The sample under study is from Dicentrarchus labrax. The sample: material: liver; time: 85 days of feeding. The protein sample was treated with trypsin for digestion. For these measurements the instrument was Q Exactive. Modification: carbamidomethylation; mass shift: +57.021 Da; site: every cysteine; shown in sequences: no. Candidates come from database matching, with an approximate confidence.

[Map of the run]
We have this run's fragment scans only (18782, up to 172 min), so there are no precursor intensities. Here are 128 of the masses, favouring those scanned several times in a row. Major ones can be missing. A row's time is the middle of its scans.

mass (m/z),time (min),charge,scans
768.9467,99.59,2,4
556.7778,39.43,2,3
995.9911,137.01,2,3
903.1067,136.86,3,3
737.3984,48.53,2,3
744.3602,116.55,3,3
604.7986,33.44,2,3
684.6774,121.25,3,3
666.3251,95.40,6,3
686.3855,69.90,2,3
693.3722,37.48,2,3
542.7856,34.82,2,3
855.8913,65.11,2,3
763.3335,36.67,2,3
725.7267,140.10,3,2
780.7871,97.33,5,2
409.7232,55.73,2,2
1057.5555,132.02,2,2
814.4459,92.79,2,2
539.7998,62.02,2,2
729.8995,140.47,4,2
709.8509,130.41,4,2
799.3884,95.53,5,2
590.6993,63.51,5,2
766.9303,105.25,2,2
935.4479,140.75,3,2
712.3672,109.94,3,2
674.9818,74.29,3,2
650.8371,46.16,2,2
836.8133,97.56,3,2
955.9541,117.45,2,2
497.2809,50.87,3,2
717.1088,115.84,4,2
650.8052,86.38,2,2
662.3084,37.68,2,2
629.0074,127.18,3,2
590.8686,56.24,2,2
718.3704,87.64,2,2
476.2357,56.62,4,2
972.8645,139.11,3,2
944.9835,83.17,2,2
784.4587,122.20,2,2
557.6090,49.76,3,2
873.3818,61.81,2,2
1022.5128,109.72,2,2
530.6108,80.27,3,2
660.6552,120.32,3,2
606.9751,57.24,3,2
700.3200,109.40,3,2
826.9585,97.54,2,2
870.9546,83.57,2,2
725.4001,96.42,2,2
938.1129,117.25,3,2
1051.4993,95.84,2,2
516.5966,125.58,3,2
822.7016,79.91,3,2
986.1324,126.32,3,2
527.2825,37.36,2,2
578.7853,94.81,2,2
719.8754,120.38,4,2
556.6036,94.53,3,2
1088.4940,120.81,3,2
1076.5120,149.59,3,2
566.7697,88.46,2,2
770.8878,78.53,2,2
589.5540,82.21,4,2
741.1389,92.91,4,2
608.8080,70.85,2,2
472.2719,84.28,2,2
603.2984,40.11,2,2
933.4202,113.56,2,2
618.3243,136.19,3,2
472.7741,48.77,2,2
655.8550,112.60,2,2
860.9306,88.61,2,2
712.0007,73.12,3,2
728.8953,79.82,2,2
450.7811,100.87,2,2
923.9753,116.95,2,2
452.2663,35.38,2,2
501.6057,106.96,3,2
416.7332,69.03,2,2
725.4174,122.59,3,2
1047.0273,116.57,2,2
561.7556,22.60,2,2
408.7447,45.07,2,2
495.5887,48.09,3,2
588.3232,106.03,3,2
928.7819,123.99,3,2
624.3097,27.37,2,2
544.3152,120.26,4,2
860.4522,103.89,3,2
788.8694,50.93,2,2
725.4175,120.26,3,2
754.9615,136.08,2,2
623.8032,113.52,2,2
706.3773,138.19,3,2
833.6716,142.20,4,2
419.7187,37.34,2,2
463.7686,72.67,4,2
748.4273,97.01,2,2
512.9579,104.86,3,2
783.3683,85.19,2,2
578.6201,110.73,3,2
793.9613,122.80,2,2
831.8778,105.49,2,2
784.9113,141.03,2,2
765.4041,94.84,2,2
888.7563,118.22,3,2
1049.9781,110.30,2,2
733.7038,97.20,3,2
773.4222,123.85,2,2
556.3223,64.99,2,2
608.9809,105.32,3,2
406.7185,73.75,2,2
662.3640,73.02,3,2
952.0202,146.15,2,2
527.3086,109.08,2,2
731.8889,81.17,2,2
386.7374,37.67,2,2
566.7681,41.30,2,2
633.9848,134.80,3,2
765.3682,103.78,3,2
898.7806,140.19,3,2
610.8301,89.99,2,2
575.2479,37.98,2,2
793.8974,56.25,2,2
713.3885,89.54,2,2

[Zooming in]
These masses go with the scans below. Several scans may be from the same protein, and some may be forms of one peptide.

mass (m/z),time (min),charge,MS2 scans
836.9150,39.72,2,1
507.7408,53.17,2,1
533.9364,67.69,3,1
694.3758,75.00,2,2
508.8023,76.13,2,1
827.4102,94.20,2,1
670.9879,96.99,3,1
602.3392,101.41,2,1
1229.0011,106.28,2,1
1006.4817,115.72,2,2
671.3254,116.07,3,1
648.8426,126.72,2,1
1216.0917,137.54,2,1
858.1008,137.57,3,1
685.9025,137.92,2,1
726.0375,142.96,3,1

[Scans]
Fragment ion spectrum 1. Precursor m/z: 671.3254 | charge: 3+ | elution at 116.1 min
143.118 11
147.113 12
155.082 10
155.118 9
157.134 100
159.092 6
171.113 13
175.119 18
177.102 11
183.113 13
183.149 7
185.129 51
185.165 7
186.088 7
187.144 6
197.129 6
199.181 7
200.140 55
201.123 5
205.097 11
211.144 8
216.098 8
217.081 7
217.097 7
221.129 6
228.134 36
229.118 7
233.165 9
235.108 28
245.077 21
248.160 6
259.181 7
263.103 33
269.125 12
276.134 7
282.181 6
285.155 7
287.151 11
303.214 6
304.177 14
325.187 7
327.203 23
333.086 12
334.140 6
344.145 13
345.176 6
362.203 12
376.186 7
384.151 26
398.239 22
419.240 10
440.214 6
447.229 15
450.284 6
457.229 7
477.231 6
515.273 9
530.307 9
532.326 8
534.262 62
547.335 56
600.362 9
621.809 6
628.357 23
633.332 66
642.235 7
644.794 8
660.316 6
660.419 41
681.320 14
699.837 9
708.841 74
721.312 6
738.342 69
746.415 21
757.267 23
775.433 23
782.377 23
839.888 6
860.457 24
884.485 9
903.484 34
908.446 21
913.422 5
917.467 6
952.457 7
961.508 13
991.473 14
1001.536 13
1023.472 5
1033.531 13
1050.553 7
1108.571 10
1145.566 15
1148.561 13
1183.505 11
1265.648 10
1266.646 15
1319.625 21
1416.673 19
Call: NIVAVGAGFCDGLGFGDNTK
Reliability: almost certain, 99%
Runners-up: none
Protein: Glycerol-3-phosphate dehydrogenase [NAD(+)] (LOC127376786, A0A8C4IJD5)
Annotated peaks:
m/z 147.113: y1
m/z 186.088: int GAG
m/z 200.140: a2
m/z 228.134: b2
m/z 248.160: y2
m/z 276.134: int AGF
m/z 285.155: int VGAG
m/z 327.203: b3
m/z 333.086: int CDG
m/z 345.176: y3-NH3
m/z 362.203: y3
m/z 398.239: b4
m/z 477.231: y4
m/z 681.320: y6
m/z 721.312: y7-NH3
m/z 738.342: y7
m/z 908.446: y9
m/z 1023.472: y10
m/z 1183.505: y11
Probably co-isolated: FRPNIFQFTNIVSNASR [z=3] - y1 175.119, b2 304.177, y4 447.229, b4 515.273, y5 534.262, b5 628.357, y6 633.332, y7 746.415, y8 860.457, b7 903.484, y9 961.508, b8 1050.553, y10 1108.571, b10 1265.648

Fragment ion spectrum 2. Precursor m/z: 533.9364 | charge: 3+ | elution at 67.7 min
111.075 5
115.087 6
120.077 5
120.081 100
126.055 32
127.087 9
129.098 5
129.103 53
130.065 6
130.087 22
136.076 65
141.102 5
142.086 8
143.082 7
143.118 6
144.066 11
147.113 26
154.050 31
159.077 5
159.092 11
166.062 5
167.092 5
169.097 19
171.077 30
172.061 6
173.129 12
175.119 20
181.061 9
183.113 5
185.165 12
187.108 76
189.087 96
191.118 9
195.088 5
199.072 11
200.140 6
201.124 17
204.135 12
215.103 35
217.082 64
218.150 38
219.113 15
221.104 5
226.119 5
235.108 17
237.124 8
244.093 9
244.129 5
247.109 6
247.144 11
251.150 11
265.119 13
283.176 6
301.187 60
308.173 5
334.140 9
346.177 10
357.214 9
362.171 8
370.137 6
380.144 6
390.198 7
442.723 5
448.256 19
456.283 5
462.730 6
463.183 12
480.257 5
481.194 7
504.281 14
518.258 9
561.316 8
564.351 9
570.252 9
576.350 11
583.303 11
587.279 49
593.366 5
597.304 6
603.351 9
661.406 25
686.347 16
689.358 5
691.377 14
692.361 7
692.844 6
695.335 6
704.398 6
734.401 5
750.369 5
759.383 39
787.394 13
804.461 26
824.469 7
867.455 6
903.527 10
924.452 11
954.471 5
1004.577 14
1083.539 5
Call: SESEYTVLDKFPGK
Reliability: almost certain, 99%
Runners-up: none
Protein: Isoleucine--tRNA ligase, cytoplasmic (IARS, E6ZFB3)
Annotated peaks:
m/z 120.081: Imm-F
m/z 129.103: y1-H2O
m/z 130.087: y1-NH3
m/z 136.076: Imm-Y
m/z 147.113: y1
m/z 173.129: int TV-CO
m/z 183.113: int TV-H2O
m/z 187.108: y2-NH3
m/z 189.087: a2
m/z 199.072: b2-H2O
m/z 201.124: int TV
m/z 204.135: y2
m/z 217.082: b2
m/z 237.124: int YT-CO
m/z 244.129: int DK
m/z 247.109: int YT-H2O
m/z 265.119: int YT
m/z 283.176: y3-H2O
m/z 301.187: y3
m/z 357.214: int LDK
m/z 380.144: int SEY
m/z 448.256: y4
m/z 456.283: int VLDK
m/z 481.194: int SEYT
m/z 504.281: int LDKF
m/z 576.350: y5
m/z 691.377: y6
m/z 692.361: y12^2
m/z 804.461: y7
m/z 903.527: y8
m/z 1004.577: y9

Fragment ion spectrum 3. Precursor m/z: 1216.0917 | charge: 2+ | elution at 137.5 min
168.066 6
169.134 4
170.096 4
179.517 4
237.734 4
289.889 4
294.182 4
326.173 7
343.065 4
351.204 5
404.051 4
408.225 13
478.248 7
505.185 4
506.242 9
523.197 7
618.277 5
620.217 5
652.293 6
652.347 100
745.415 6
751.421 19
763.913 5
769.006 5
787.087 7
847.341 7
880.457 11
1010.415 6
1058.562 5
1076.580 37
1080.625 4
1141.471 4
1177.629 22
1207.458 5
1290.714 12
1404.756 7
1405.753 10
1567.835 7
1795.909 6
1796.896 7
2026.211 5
Call: AGSCFINNYNITPVEVPFGGFK
Reliability: almost certain, 99%
Runners-up: none
Protein: Aldehyde dehydrogenase 9 family, member A1b (A0A8P4KI66)
Annotated peaks:
m/z 294.182: y2
m/z 326.173: int PVE
m/z 351.204: y3
m/z 408.225: y4
m/z 505.185: b5-H2O
m/z 506.242: int PFGGF
m/z 523.197: b5
m/z 618.277: b6-H2O
m/z 652.347: y6
m/z 751.421: y7
m/z 847.341: b8-NH3
m/z 880.457: y8
m/z 1010.415: b9-NH3
m/z 1058.562: y10-H2O
m/z 1076.580: y10
m/z 1141.471: b10
m/z 1177.629: y11
m/z 1290.714: y12
m/z 1404.756: y13
m/z 1405.753: y13 M+1
m/z 1795.909: y16

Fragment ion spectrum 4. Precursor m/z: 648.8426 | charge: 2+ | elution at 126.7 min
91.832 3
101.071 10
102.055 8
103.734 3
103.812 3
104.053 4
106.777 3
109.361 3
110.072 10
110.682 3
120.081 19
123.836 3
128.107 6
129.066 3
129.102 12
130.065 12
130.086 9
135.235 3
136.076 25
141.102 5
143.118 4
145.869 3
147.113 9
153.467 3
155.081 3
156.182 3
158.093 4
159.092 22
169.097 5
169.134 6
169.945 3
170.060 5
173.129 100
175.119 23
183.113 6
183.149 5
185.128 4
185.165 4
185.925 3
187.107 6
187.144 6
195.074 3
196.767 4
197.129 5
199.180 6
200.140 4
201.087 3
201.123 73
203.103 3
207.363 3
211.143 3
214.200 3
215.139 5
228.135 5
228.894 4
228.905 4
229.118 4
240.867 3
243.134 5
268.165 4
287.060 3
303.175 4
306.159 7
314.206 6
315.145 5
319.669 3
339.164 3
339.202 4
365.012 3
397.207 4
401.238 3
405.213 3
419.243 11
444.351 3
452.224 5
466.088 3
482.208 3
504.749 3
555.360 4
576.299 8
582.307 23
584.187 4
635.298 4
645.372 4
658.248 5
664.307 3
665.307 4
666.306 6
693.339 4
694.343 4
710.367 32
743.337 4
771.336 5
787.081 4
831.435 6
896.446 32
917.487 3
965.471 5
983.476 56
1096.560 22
Call: SLLSWQYLMR
Reliability: almost certain, 99%
Runners-up: none
Protein: Plectin b (plecb, A0A8C4DZ82)
Annotated peaks:
m/z 101.071: Imm-Q
m/z 104.053: Imm-M
m/z 136.076: Imm-Y
m/z 158.093: y1-NH3
m/z 159.092: Imm-W
m/z 173.129: a2
m/z 175.119: y1
m/z 183.113: b2-H2O
m/z 201.123: b2
m/z 306.159: y2
m/z 314.206: b3
m/z 315.145: int WQ
m/z 401.238: b4
m/z 405.213: int QYL
m/z 419.243: y3
m/z 582.307: y4
m/z 693.339: y5-NH3
m/z 710.367: y5
m/z 896.446: y6
m/z 965.471: y7-H2O
m/z 983.476: y7
m/z 1096.560: y8

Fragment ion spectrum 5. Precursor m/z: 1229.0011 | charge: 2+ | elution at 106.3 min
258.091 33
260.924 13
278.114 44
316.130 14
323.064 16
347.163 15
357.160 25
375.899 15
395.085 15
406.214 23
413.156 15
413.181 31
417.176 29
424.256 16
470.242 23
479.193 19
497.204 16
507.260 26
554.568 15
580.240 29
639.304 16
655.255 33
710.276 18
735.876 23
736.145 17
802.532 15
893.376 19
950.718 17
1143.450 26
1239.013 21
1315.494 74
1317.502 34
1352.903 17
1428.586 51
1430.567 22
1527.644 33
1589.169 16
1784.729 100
Call: GGYYMTPCVLGDCTDEMTCVK
Reliability: highly likely, 90%
Runners-up: none
Protein: Aldehyde dehydrogenase 9 family, member A1b (A0A8P4KI66)
Annotated peaks:
m/z 258.091: int PC
m/z 278.114: b3
m/z 357.160: int PCV
m/z 406.214: y3
m/z 470.242: int PCVL
m/z 507.260: y4
m/z 655.255: b6-H2O
m/z 1143.450: y9
m/z 1315.494: y11
m/z 1428.586: y12
m/z 1527.644: y13
m/z 1784.729: y15

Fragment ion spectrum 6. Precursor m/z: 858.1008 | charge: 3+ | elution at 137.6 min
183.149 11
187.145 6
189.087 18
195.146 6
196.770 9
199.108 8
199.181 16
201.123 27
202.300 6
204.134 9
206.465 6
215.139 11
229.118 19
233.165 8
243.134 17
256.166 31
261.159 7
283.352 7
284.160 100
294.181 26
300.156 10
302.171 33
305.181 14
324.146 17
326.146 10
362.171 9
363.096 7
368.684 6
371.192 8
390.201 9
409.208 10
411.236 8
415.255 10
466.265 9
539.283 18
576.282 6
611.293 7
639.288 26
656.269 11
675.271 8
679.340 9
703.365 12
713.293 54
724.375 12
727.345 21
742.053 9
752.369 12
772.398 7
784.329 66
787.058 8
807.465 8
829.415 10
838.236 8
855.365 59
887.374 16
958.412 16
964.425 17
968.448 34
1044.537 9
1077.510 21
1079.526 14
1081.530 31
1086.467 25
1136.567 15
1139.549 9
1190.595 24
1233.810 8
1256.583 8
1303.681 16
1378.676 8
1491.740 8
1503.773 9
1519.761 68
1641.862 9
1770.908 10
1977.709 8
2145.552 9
Call: STILSLDWHPNNILLAAGSCDFK
Reliability: almost certain, 99%
Runners-up: none
Protein: Actin-related protein 2/3 complex subunit (A0A8C4H854)
Annotated peaks:
m/z 187.145: int TI-CO
m/z 189.087: b2
m/z 201.123: int LS
m/z 215.139: int TI
m/z 229.118: int LD
m/z 256.166: int LAA
m/z 284.160: b3-H2O
m/z 294.181: y2
m/z 302.171: b3
m/z 324.146: int WH
m/z 326.146: int PNN
m/z 363.096: int SCD
m/z 409.208: y3
m/z 415.255: b4
m/z 656.269: y5
m/z 713.293: y6
m/z 784.329: y7
m/z 855.365: y8
m/z 968.448: y9
m/z 1079.526: y19^2
m/z 1081.530: y10
m/z 1378.676: b12
m/z 1519.761: y14

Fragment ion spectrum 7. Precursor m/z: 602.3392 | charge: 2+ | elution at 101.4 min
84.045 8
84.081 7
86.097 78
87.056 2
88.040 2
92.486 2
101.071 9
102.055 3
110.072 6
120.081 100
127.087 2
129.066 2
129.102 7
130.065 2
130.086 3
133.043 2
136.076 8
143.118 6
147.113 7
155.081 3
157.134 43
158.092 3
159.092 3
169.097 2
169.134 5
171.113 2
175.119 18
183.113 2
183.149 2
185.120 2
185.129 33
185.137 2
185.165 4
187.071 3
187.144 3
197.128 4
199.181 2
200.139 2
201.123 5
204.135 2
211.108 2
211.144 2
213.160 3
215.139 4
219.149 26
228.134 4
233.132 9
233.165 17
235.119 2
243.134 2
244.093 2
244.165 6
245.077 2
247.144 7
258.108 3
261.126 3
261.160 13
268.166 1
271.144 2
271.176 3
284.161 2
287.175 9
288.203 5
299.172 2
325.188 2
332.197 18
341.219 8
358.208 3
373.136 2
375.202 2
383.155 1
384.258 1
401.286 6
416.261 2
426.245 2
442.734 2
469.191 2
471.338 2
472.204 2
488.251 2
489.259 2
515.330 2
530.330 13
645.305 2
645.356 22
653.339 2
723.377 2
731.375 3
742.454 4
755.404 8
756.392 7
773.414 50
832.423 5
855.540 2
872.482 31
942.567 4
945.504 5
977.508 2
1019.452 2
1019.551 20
Call: ALFVQDELLR
Reliability: almost certain, 99%
Runners-up: none
Protein: D-glutamate cyclase (dglucy, A0A8C4GHY8)
Annotated peaks:
m/z 84.045: Imm-E-H2O
m/z 86.097: Imm-L/I
m/z 88.040: Imm-D
m/z 101.071: Imm-Q
m/z 102.055: Imm-E
m/z 120.081: Imm-F
m/z 157.134: a2
m/z 158.092: y1-NH3
m/z 175.119: y1
m/z 185.129: b2
m/z 200.139: int VQ-CO
m/z 215.139: int EL-CO
m/z 219.149: int FV-CO
m/z 228.134: int VQ
m/z 233.165: int LF-CO
m/z 243.134: int EL
m/z 244.093: int QD
m/z 245.077: int DE
m/z 247.144: int FV
m/z 261.160: int LF
m/z 271.176: y2-NH3
m/z 288.203: y2
m/z 332.197: b3
m/z 373.136: int QDE
m/z 375.202: int FVQ
m/z 384.258: y3-NH3
m/z 401.286: y3
m/z 472.204: int VQDE
m/z 530.330: y4
m/z 645.356: y5
m/z 755.404: y6-H2O
m/z 756.392: y6-NH3
m/z 773.414: y6
m/z 872.482: y7
m/z 1019.551: y8

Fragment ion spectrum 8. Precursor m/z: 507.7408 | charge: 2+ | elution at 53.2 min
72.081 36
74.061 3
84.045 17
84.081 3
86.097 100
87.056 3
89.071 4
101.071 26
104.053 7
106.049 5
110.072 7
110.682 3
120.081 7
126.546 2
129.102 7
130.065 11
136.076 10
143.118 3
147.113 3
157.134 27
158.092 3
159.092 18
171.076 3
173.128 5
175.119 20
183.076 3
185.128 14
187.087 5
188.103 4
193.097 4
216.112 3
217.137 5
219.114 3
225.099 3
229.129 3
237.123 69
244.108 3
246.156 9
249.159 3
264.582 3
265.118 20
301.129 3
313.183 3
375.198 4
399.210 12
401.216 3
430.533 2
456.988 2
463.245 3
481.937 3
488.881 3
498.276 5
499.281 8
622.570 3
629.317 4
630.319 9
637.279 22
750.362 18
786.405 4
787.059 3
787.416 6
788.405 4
Call: TYIMMEAR
Reliability: almost certain, 99%
Runners-up: none
Protein: Isoleucine--tRNA ligase, cytoplasmic (IARS, E6ZFB3)
Annotated peaks:
m/z 74.061: a1
m/z 84.045: Imm-E-H2O
m/z 86.097: Imm-L/I
m/z 104.053: Imm-M
m/z 136.076: Imm-Y
m/z 158.092: y1-NH3
m/z 175.119: y1
m/z 229.129: y2-NH3
m/z 237.123: a2
m/z 246.156: y2
m/z 265.118: b2
m/z 375.198: y3
m/z 637.279: y5
m/z 750.362: y6

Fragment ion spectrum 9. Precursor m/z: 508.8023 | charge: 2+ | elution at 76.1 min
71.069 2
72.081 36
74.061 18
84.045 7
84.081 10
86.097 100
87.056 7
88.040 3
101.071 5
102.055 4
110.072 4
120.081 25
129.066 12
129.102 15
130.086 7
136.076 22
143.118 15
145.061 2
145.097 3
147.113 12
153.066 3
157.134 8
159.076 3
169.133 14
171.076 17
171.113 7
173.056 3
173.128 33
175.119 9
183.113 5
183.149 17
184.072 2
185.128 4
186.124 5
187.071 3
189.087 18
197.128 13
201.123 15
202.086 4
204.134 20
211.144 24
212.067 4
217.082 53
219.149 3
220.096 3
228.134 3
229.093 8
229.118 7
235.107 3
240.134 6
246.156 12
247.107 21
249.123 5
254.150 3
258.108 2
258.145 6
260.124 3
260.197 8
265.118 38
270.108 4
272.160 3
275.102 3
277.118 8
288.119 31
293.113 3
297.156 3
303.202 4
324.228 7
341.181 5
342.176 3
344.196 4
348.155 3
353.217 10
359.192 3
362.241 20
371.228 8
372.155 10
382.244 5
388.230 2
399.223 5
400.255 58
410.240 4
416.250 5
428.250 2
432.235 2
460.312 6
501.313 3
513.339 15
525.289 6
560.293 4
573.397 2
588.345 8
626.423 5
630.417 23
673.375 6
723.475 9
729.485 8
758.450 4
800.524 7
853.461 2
Call: TDAVGISLIK
Reliability: almost certain, 99%
Runners-up: none
Protein: Glycerol-3-phosphate dehydrogenase [NAD(+)] (LOC127376786, A0A8C4IJD5)
Annotated peaks:
m/z 72.081: Imm-V
m/z 74.061: a1
m/z 84.081: Imm-K-NH3
m/z 86.097: Imm-L/I
m/z 88.040: Imm-D
m/z 129.102: y1-H2O
m/z 130.086: y1-NH3
m/z 147.113: y1
m/z 189.087: a2
m/z 217.082: b2
m/z 228.134: int AVG
m/z 240.134: int GIS-H2O
m/z 258.145: int GIS
m/z 260.124: a3
m/z 260.197: y2
m/z 270.108: b3-H2O
m/z 288.119: b3
m/z 371.228: int GISL
m/z 460.312: y4
m/z 573.397: y5
m/z 630.417: y6
m/z 729.485: y7
m/z 800.524: y8

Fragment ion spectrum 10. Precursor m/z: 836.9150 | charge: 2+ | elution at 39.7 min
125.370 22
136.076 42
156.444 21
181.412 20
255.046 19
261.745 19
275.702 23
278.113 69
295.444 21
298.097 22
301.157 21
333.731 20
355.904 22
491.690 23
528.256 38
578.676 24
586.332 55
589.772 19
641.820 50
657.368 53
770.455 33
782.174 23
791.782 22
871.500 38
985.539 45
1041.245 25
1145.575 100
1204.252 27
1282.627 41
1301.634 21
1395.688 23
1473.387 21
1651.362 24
Call: YNIHCNTIAPVAGSR
Reliability: almost certain, 99%
Runners-up: none
Protein: Peroxisomal multifunctional enzyme type 2 (hsd17b4, A0A8C4I4R0)
Annotated peaks:
m/z 136.076: Imm-Y
m/z 278.113: b2
m/z 298.097: int HC
m/z 528.256: b4
m/z 586.332: y6
m/z 641.820: y12^2
m/z 657.368: y7
m/z 770.455: y8
m/z 871.500: y9
m/z 985.539: y10
m/z 1145.575: y11
m/z 1282.627: y12

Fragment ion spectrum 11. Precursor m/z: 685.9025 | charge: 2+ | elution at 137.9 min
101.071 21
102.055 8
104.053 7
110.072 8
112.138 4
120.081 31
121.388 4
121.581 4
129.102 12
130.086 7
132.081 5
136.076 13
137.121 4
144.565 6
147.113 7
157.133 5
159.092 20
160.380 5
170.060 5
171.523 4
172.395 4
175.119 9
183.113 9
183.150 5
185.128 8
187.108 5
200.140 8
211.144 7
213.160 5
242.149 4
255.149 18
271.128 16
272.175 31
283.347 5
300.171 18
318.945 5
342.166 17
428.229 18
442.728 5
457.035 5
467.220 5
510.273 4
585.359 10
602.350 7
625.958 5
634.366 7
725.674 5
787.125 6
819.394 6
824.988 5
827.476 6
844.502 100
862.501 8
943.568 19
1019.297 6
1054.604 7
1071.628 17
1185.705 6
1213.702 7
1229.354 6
Call: WLQVPLVFNVR
Reliability: almost certain, 99%
Runners-up: none
Protein: UDP-glucuronosyltransferase (LOC127353637, A0A8C4F2F0)
Annotated peaks:
m/z 101.071: Imm-Q
m/z 120.081: Imm-F
m/z 159.092: Imm-W
m/z 175.119: y1
m/z 183.150: int PL-CO
m/z 211.144: int PL
m/z 213.160: int LV
m/z 242.149: int LQ
m/z 272.175: a2
m/z 300.171: b2
m/z 428.229: b3
m/z 510.273: b4-NH3
m/z 634.366: y5
m/z 827.476: y7-NH3
m/z 844.502: y7
m/z 943.568: y8
m/z 1054.604: y9-NH3
m/z 1071.628: y9

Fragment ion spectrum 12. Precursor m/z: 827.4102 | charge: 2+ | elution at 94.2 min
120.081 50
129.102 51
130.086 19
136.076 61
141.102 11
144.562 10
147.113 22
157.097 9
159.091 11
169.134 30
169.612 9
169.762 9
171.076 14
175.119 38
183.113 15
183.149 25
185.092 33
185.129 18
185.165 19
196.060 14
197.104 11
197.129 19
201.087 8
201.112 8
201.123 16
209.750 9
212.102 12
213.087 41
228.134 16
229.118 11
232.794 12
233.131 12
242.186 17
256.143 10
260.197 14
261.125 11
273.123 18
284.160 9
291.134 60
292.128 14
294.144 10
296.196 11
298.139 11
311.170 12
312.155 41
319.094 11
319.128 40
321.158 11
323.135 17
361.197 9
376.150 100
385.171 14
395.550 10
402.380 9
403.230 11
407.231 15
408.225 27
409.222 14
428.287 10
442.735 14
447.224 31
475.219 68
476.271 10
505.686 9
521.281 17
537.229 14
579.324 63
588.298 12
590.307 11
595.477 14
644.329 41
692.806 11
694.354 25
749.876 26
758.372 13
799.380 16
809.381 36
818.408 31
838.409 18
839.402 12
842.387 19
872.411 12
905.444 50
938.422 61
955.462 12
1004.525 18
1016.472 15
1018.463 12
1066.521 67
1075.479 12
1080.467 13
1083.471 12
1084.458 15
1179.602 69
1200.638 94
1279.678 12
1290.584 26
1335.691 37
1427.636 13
Call: no peptide assigned

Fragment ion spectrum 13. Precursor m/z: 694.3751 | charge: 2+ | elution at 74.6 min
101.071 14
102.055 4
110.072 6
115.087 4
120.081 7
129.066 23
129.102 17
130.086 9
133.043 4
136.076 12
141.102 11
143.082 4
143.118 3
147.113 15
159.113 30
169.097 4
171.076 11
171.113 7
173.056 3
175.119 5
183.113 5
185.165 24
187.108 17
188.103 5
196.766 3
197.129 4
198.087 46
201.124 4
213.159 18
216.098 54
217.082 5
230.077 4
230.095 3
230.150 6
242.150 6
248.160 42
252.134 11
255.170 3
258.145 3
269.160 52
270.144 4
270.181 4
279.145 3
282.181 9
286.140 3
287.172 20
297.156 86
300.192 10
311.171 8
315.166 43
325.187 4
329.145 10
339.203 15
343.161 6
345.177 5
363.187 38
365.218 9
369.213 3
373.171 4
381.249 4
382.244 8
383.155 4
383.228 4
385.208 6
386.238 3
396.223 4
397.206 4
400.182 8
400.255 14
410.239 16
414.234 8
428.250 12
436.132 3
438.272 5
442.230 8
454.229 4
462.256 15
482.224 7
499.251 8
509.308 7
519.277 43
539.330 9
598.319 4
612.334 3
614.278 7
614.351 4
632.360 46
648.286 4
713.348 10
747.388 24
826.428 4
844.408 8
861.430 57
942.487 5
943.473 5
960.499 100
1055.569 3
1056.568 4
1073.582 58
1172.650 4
Call: GASVIVNDLGVDTK
Reliability: almost certain, 99%
Runners-up: none
Protein: Peroxisomal multifunctional enzyme type 2 (hsd17b4, A0A8C4I4R0)
Annotated peaks:
m/z 101.071: a2
m/z 129.066: b2
m/z 129.102: y1-H2O
m/z 130.086: y1-NH3
m/z 143.118: int LG-CO
m/z 147.113: y1
m/z 159.113: int SV-CO
m/z 169.097: int SV-H2O
m/z 171.113: int LG
m/z 185.165: int VI-CO
m/z 187.108: int SV
m/z 188.103: a3
m/z 198.087: b3-H2O
m/z 213.159: int VI
m/z 216.098: b3
m/z 217.082: int DT
m/z 230.077: int ND
m/z 230.150: y2-H2O
m/z 248.160: y2
m/z 258.145: int ASV
m/z 270.181: int LGV
m/z 282.181: int SVI-H2O
m/z 286.140: int DLG
m/z 287.172: a4
m/z 297.156: b4-H2O
m/z 300.192: int SVI
m/z 315.166: b4
m/z 329.145: int VND
m/z 343.161: int NDL
m/z 345.177: y3-H2O
m/z 363.187: y3
m/z 373.171: int GVDT
m/z 385.208: int DLGV
m/z 400.182: int NDLG
m/z 400.255: a5
m/z 410.239: b5-H2O
m/z 428.250: b5
m/z 442.230: int IVND
m/z 462.256: y4
m/z 509.308: b6-H2O
m/z 519.277: y5
m/z 614.351: y6-H2O
m/z 632.360: y6
m/z 747.388: y7
m/z 844.408: y8-NH3
m/z 861.430: y8
m/z 942.487: y9-H2O
m/z 943.473: y9-NH3
m/z 960.499: y9
m/z 1055.569: y10-H2O
m/z 1056.568: y10-H2O M+1
m/z 1073.582: y10
m/z 1172.650: y11

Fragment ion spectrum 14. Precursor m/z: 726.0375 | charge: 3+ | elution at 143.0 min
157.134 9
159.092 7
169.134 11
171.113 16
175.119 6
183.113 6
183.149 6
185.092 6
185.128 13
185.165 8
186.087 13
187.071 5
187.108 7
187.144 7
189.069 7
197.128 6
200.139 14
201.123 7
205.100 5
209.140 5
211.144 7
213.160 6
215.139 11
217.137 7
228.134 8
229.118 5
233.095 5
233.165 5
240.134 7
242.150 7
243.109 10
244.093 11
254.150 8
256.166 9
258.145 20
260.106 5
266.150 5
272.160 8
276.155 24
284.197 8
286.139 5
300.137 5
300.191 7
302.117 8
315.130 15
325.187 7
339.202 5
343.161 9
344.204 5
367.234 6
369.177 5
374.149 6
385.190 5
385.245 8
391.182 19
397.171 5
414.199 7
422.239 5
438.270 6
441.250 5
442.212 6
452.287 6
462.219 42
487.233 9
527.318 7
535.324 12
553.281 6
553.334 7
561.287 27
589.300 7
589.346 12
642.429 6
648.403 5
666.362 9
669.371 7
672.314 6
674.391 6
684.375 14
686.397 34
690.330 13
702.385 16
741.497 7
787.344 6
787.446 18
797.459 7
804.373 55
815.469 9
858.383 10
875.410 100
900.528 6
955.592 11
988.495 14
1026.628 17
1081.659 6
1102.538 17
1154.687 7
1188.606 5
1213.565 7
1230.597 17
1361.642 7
Call: LGITMSVLMGANIANEVADEK
Reliability: almost certain, 99%
Runners-up: none
Protein: Glycerol-3-phosphate dehydrogenase [NAD(+)] (LOC127376786, A0A8C4IJD5)
Annotated peaks:
m/z 157.134: int IA-CO
m/z 171.113: b2
m/z 185.128: int IA
m/z 185.165: int VL-CO
m/z 186.087: int AN
m/z 187.071: int AD
m/z 187.108: int SV
m/z 187.144: int IT-CO
m/z 189.069: int MG
m/z 197.128: int IT-H2O
m/z 200.139: int NI-CO
m/z 201.123: int EV-CO
m/z 205.100: int TM-CO
m/z 213.160: int VL
m/z 215.139: int IT
m/z 228.134: int NI
m/z 229.118: int EV
m/z 233.095: int TM
m/z 243.109: int GAN
m/z 244.093: int NE
m/z 254.150: int GIT-H2O
m/z 258.145: y2-H2O
m/z 260.106: int MGA
m/z 272.160: int GIT
m/z 276.155: y2
m/z 284.197: b3
m/z 286.139: int VAD
m/z 300.191: int SVL
m/z 315.130: int ANE
m/z 343.161: int NEV
m/z 367.234: b4-H2O
m/z 374.149: int MGAN
m/z 385.245: b4
m/z 391.182: y3
m/z 414.199: int ANEV
m/z 462.219: y4
m/z 561.287: y5
m/z 672.314: y6-H2O
m/z 674.391: a7
m/z 684.375: b7-H2O
m/z 690.330: y6
m/z 702.385: b7
m/z 787.344: y7-NH3
m/z 797.459: b8-H2O
m/z 804.373: y7
m/z 815.469: b8
m/z 858.383: y8-NH3
m/z 875.410: y8
m/z 988.495: y9
m/z 1102.538: y10
m/z 1188.606: b12
m/z 1213.565: y12-NH3
m/z 1230.597: y12
m/z 1361.642: y13

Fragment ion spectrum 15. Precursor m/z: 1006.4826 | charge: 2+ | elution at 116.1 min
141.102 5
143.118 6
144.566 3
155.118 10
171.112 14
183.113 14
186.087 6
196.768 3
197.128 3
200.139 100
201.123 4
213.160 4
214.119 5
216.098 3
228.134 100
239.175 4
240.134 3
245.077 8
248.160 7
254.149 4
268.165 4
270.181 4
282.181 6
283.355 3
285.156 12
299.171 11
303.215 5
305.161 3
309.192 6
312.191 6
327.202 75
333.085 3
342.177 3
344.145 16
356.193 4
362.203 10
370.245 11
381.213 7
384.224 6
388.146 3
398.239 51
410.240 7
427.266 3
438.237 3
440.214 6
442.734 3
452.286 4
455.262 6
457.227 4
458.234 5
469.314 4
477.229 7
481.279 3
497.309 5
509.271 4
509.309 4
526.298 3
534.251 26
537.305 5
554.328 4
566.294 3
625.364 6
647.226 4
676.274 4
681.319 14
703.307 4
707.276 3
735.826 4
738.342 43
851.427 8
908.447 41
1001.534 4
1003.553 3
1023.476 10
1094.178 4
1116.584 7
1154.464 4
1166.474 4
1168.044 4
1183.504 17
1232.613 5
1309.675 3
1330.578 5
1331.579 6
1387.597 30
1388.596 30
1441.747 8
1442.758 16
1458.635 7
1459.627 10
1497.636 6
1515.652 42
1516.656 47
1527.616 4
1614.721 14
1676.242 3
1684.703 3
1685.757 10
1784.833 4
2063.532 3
Same neutral mass as scan 1, in a different charge state and at about the same time. Shared peaks include that scan's y2, y3, y4, y6, y7, y9, y10 and y11.
Call: NIVAVGAGFCDGLGFGDNTK
Reliability: almost certain, 99%
Runners-up: none
Protein: Glycerol-3-phosphate dehydrogenase [NAD(+)] (LOC127376786, A0A8C4IJD5)
Annotated peaks:
m/z 143.118: int VA-CO
m/z 171.112: int VA
m/z 186.087: int GAG
m/z 200.139: a2
m/z 213.160: int IV
m/z 216.098: int NT
m/z 228.134: b2
m/z 248.160: y2
m/z 270.181: int VAV
m/z 285.156: int VGAG
m/z 299.171: int AVGA
m/z 309.192: b3-H2O
m/z 327.202: b3
m/z 333.085: int CDG
m/z 362.203: y3
m/z 370.245: a4
m/z 381.213: b4-NH3
m/z 388.146: int GDNT
m/z 398.239: b4
m/z 469.314: a5
m/z 477.229: y4
m/z 497.309: b5
m/z 534.251: y5
m/z 537.305: b6-NH3
m/z 554.328: b6
m/z 625.364: b7
m/z 681.319: y6
m/z 738.342: y7
m/z 851.427: y8
m/z 908.447: y9
m/z 1023.476: y10
m/z 1166.474: y11-NH3
m/z 1183.504: y11
m/z 1330.578: y12
m/z 1331.579: y12 M+1
m/z 1387.597: y13
m/z 1388.596: y13 M+1
m/z 1458.635: y14
m/z 1459.627: y14 M+1
m/z 1497.636: y15-H2O
m/z 1515.652: y15
m/z 1516.656: y15 M+1
m/z 1614.721: y16
m/z 1685.757: y17
m/z 1784.833: y18

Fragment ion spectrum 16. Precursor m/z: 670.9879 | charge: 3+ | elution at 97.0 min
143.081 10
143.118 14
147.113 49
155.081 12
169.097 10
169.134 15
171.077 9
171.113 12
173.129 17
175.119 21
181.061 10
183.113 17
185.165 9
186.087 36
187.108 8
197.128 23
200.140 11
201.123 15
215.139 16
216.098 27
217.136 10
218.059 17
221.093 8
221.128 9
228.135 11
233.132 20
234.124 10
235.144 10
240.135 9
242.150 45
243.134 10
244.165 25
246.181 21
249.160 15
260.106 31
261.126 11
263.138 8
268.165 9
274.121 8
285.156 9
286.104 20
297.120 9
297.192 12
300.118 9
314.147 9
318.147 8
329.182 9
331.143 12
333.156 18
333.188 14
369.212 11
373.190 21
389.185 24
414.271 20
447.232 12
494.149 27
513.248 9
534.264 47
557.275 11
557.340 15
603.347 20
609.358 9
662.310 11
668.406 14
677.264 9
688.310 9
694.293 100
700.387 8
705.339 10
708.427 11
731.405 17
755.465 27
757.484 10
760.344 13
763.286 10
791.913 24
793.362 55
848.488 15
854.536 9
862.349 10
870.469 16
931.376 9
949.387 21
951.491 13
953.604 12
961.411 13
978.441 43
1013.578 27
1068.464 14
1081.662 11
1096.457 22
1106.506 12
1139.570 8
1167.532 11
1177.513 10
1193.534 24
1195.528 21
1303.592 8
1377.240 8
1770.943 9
Call: GALMANFLSQGQVCSNGTR
Reliability: almost certain, 99%
Runners-up: none
Protein: Aldehyde dehydrogenase 9 family, member A1b (A0A8P4KI66)
Annotated peaks:
m/z 175.119: y1
m/z 242.150: b3
m/z 285.156: int GQV
m/z 314.147: int QGQ
m/z 329.182: int LSQ
m/z 333.156: int ANF
m/z 333.188: y3
m/z 373.190: b4
m/z 447.232: y4
m/z 534.264: y5
m/z 677.264: y6-NH3
m/z 688.310: b7-NH3
m/z 694.293: y6
m/z 705.339: b7
m/z 793.362: y7
m/z 961.411: y9-NH3
m/z 978.441: y9
m/z 1106.506: y10
m/z 1193.534: y11

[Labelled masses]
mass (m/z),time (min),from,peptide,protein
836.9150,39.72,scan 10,YNIHCNTIAPVAGSR,hsd17b4
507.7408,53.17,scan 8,TYIMMEAR,IARS
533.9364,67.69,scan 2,SESEYTVLDKFPGK,IARS
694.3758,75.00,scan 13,GASVIVNDLGVDTK,hsd17b4
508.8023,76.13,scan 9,TDAVGISLIK,Glycerol-3-phosphate dehydrogenase [NAD(+)] (A0A8C4IJD5)
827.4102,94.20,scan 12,unknown,-
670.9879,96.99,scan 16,GALMANFLSQGQVCSNGTR,"Aldehyde dehydrogenase 9 family, member A1b (A0A8P4KI66)"
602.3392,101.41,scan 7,ALFVQDELLR,dglucy
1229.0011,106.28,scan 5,GGYYMTPCVLGDCTDEMTCVK,"Aldehyde dehydrogenase 9 family, member A1b (A0A8P4KI66)"
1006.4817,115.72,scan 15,NIVAVGAGFCDGLGFGDNTK,Glycerol-3-phosphate dehydrogenase [NAD(+)] (A0A8C4IJD5)
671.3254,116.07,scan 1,NIVAVGAGFCDGLGFGDNTK,Glycerol-3-phosphate dehydrogenase [NAD(+)] (A0A8C4IJD5)
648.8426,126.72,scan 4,SLLSWQYLMR,plecb
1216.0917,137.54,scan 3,AGSCFINNYNITPVEVPFGGFK,"Aldehyde dehydrogenase 9 family, member A1b (A0A8P4KI66)"
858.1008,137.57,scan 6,STILSLDWHPNNILLAAGSCDFK,Actin-related protein 2/3 complex subunit (A0A8C4H854)
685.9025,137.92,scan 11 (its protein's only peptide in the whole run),WLQVPLVFNVR,UDP-glucuronosyltransferase (A0A8C4F2F0) (rests on one peptide)
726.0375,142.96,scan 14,LGITMSVLMGANIANEVADEK,Glycerol-3-phosphate dehydrogenase [NAD(+)] (A0A8C4IJD5)

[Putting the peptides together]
- Scans 1, 9, 14 and 15: 3 peptides of Glycerol-3-phosphate dehydrogenase [NAD(+)] (LOC127376786, A0A8C4IJD5). These scans cover residues 123-132, 152-172 and 217-236 of its 362 residues.
- Scans 2 and 8: 2 peptides of Isoleucine--tRNA ligase, cytoplasmic (IARS, E6ZFB3). These scans cover residues 145-152 and 159-172 of its 1158 residues.
- Scans 3, 5 and 16: 3 peptides of Aldehyde dehydrogenase 9 family, member A1b (A0A8P4KI66). These scans cover residues 327-345, 421-441 and 492-513 of its 546 residues.
- Scans 10 and 13: 2 peptides of Peroxisomal multifunctional enzyme type 2 (hsd17b4, A0A8C4I4R0). These scans cover residues 31-44 and 183-197 of its 734 residues.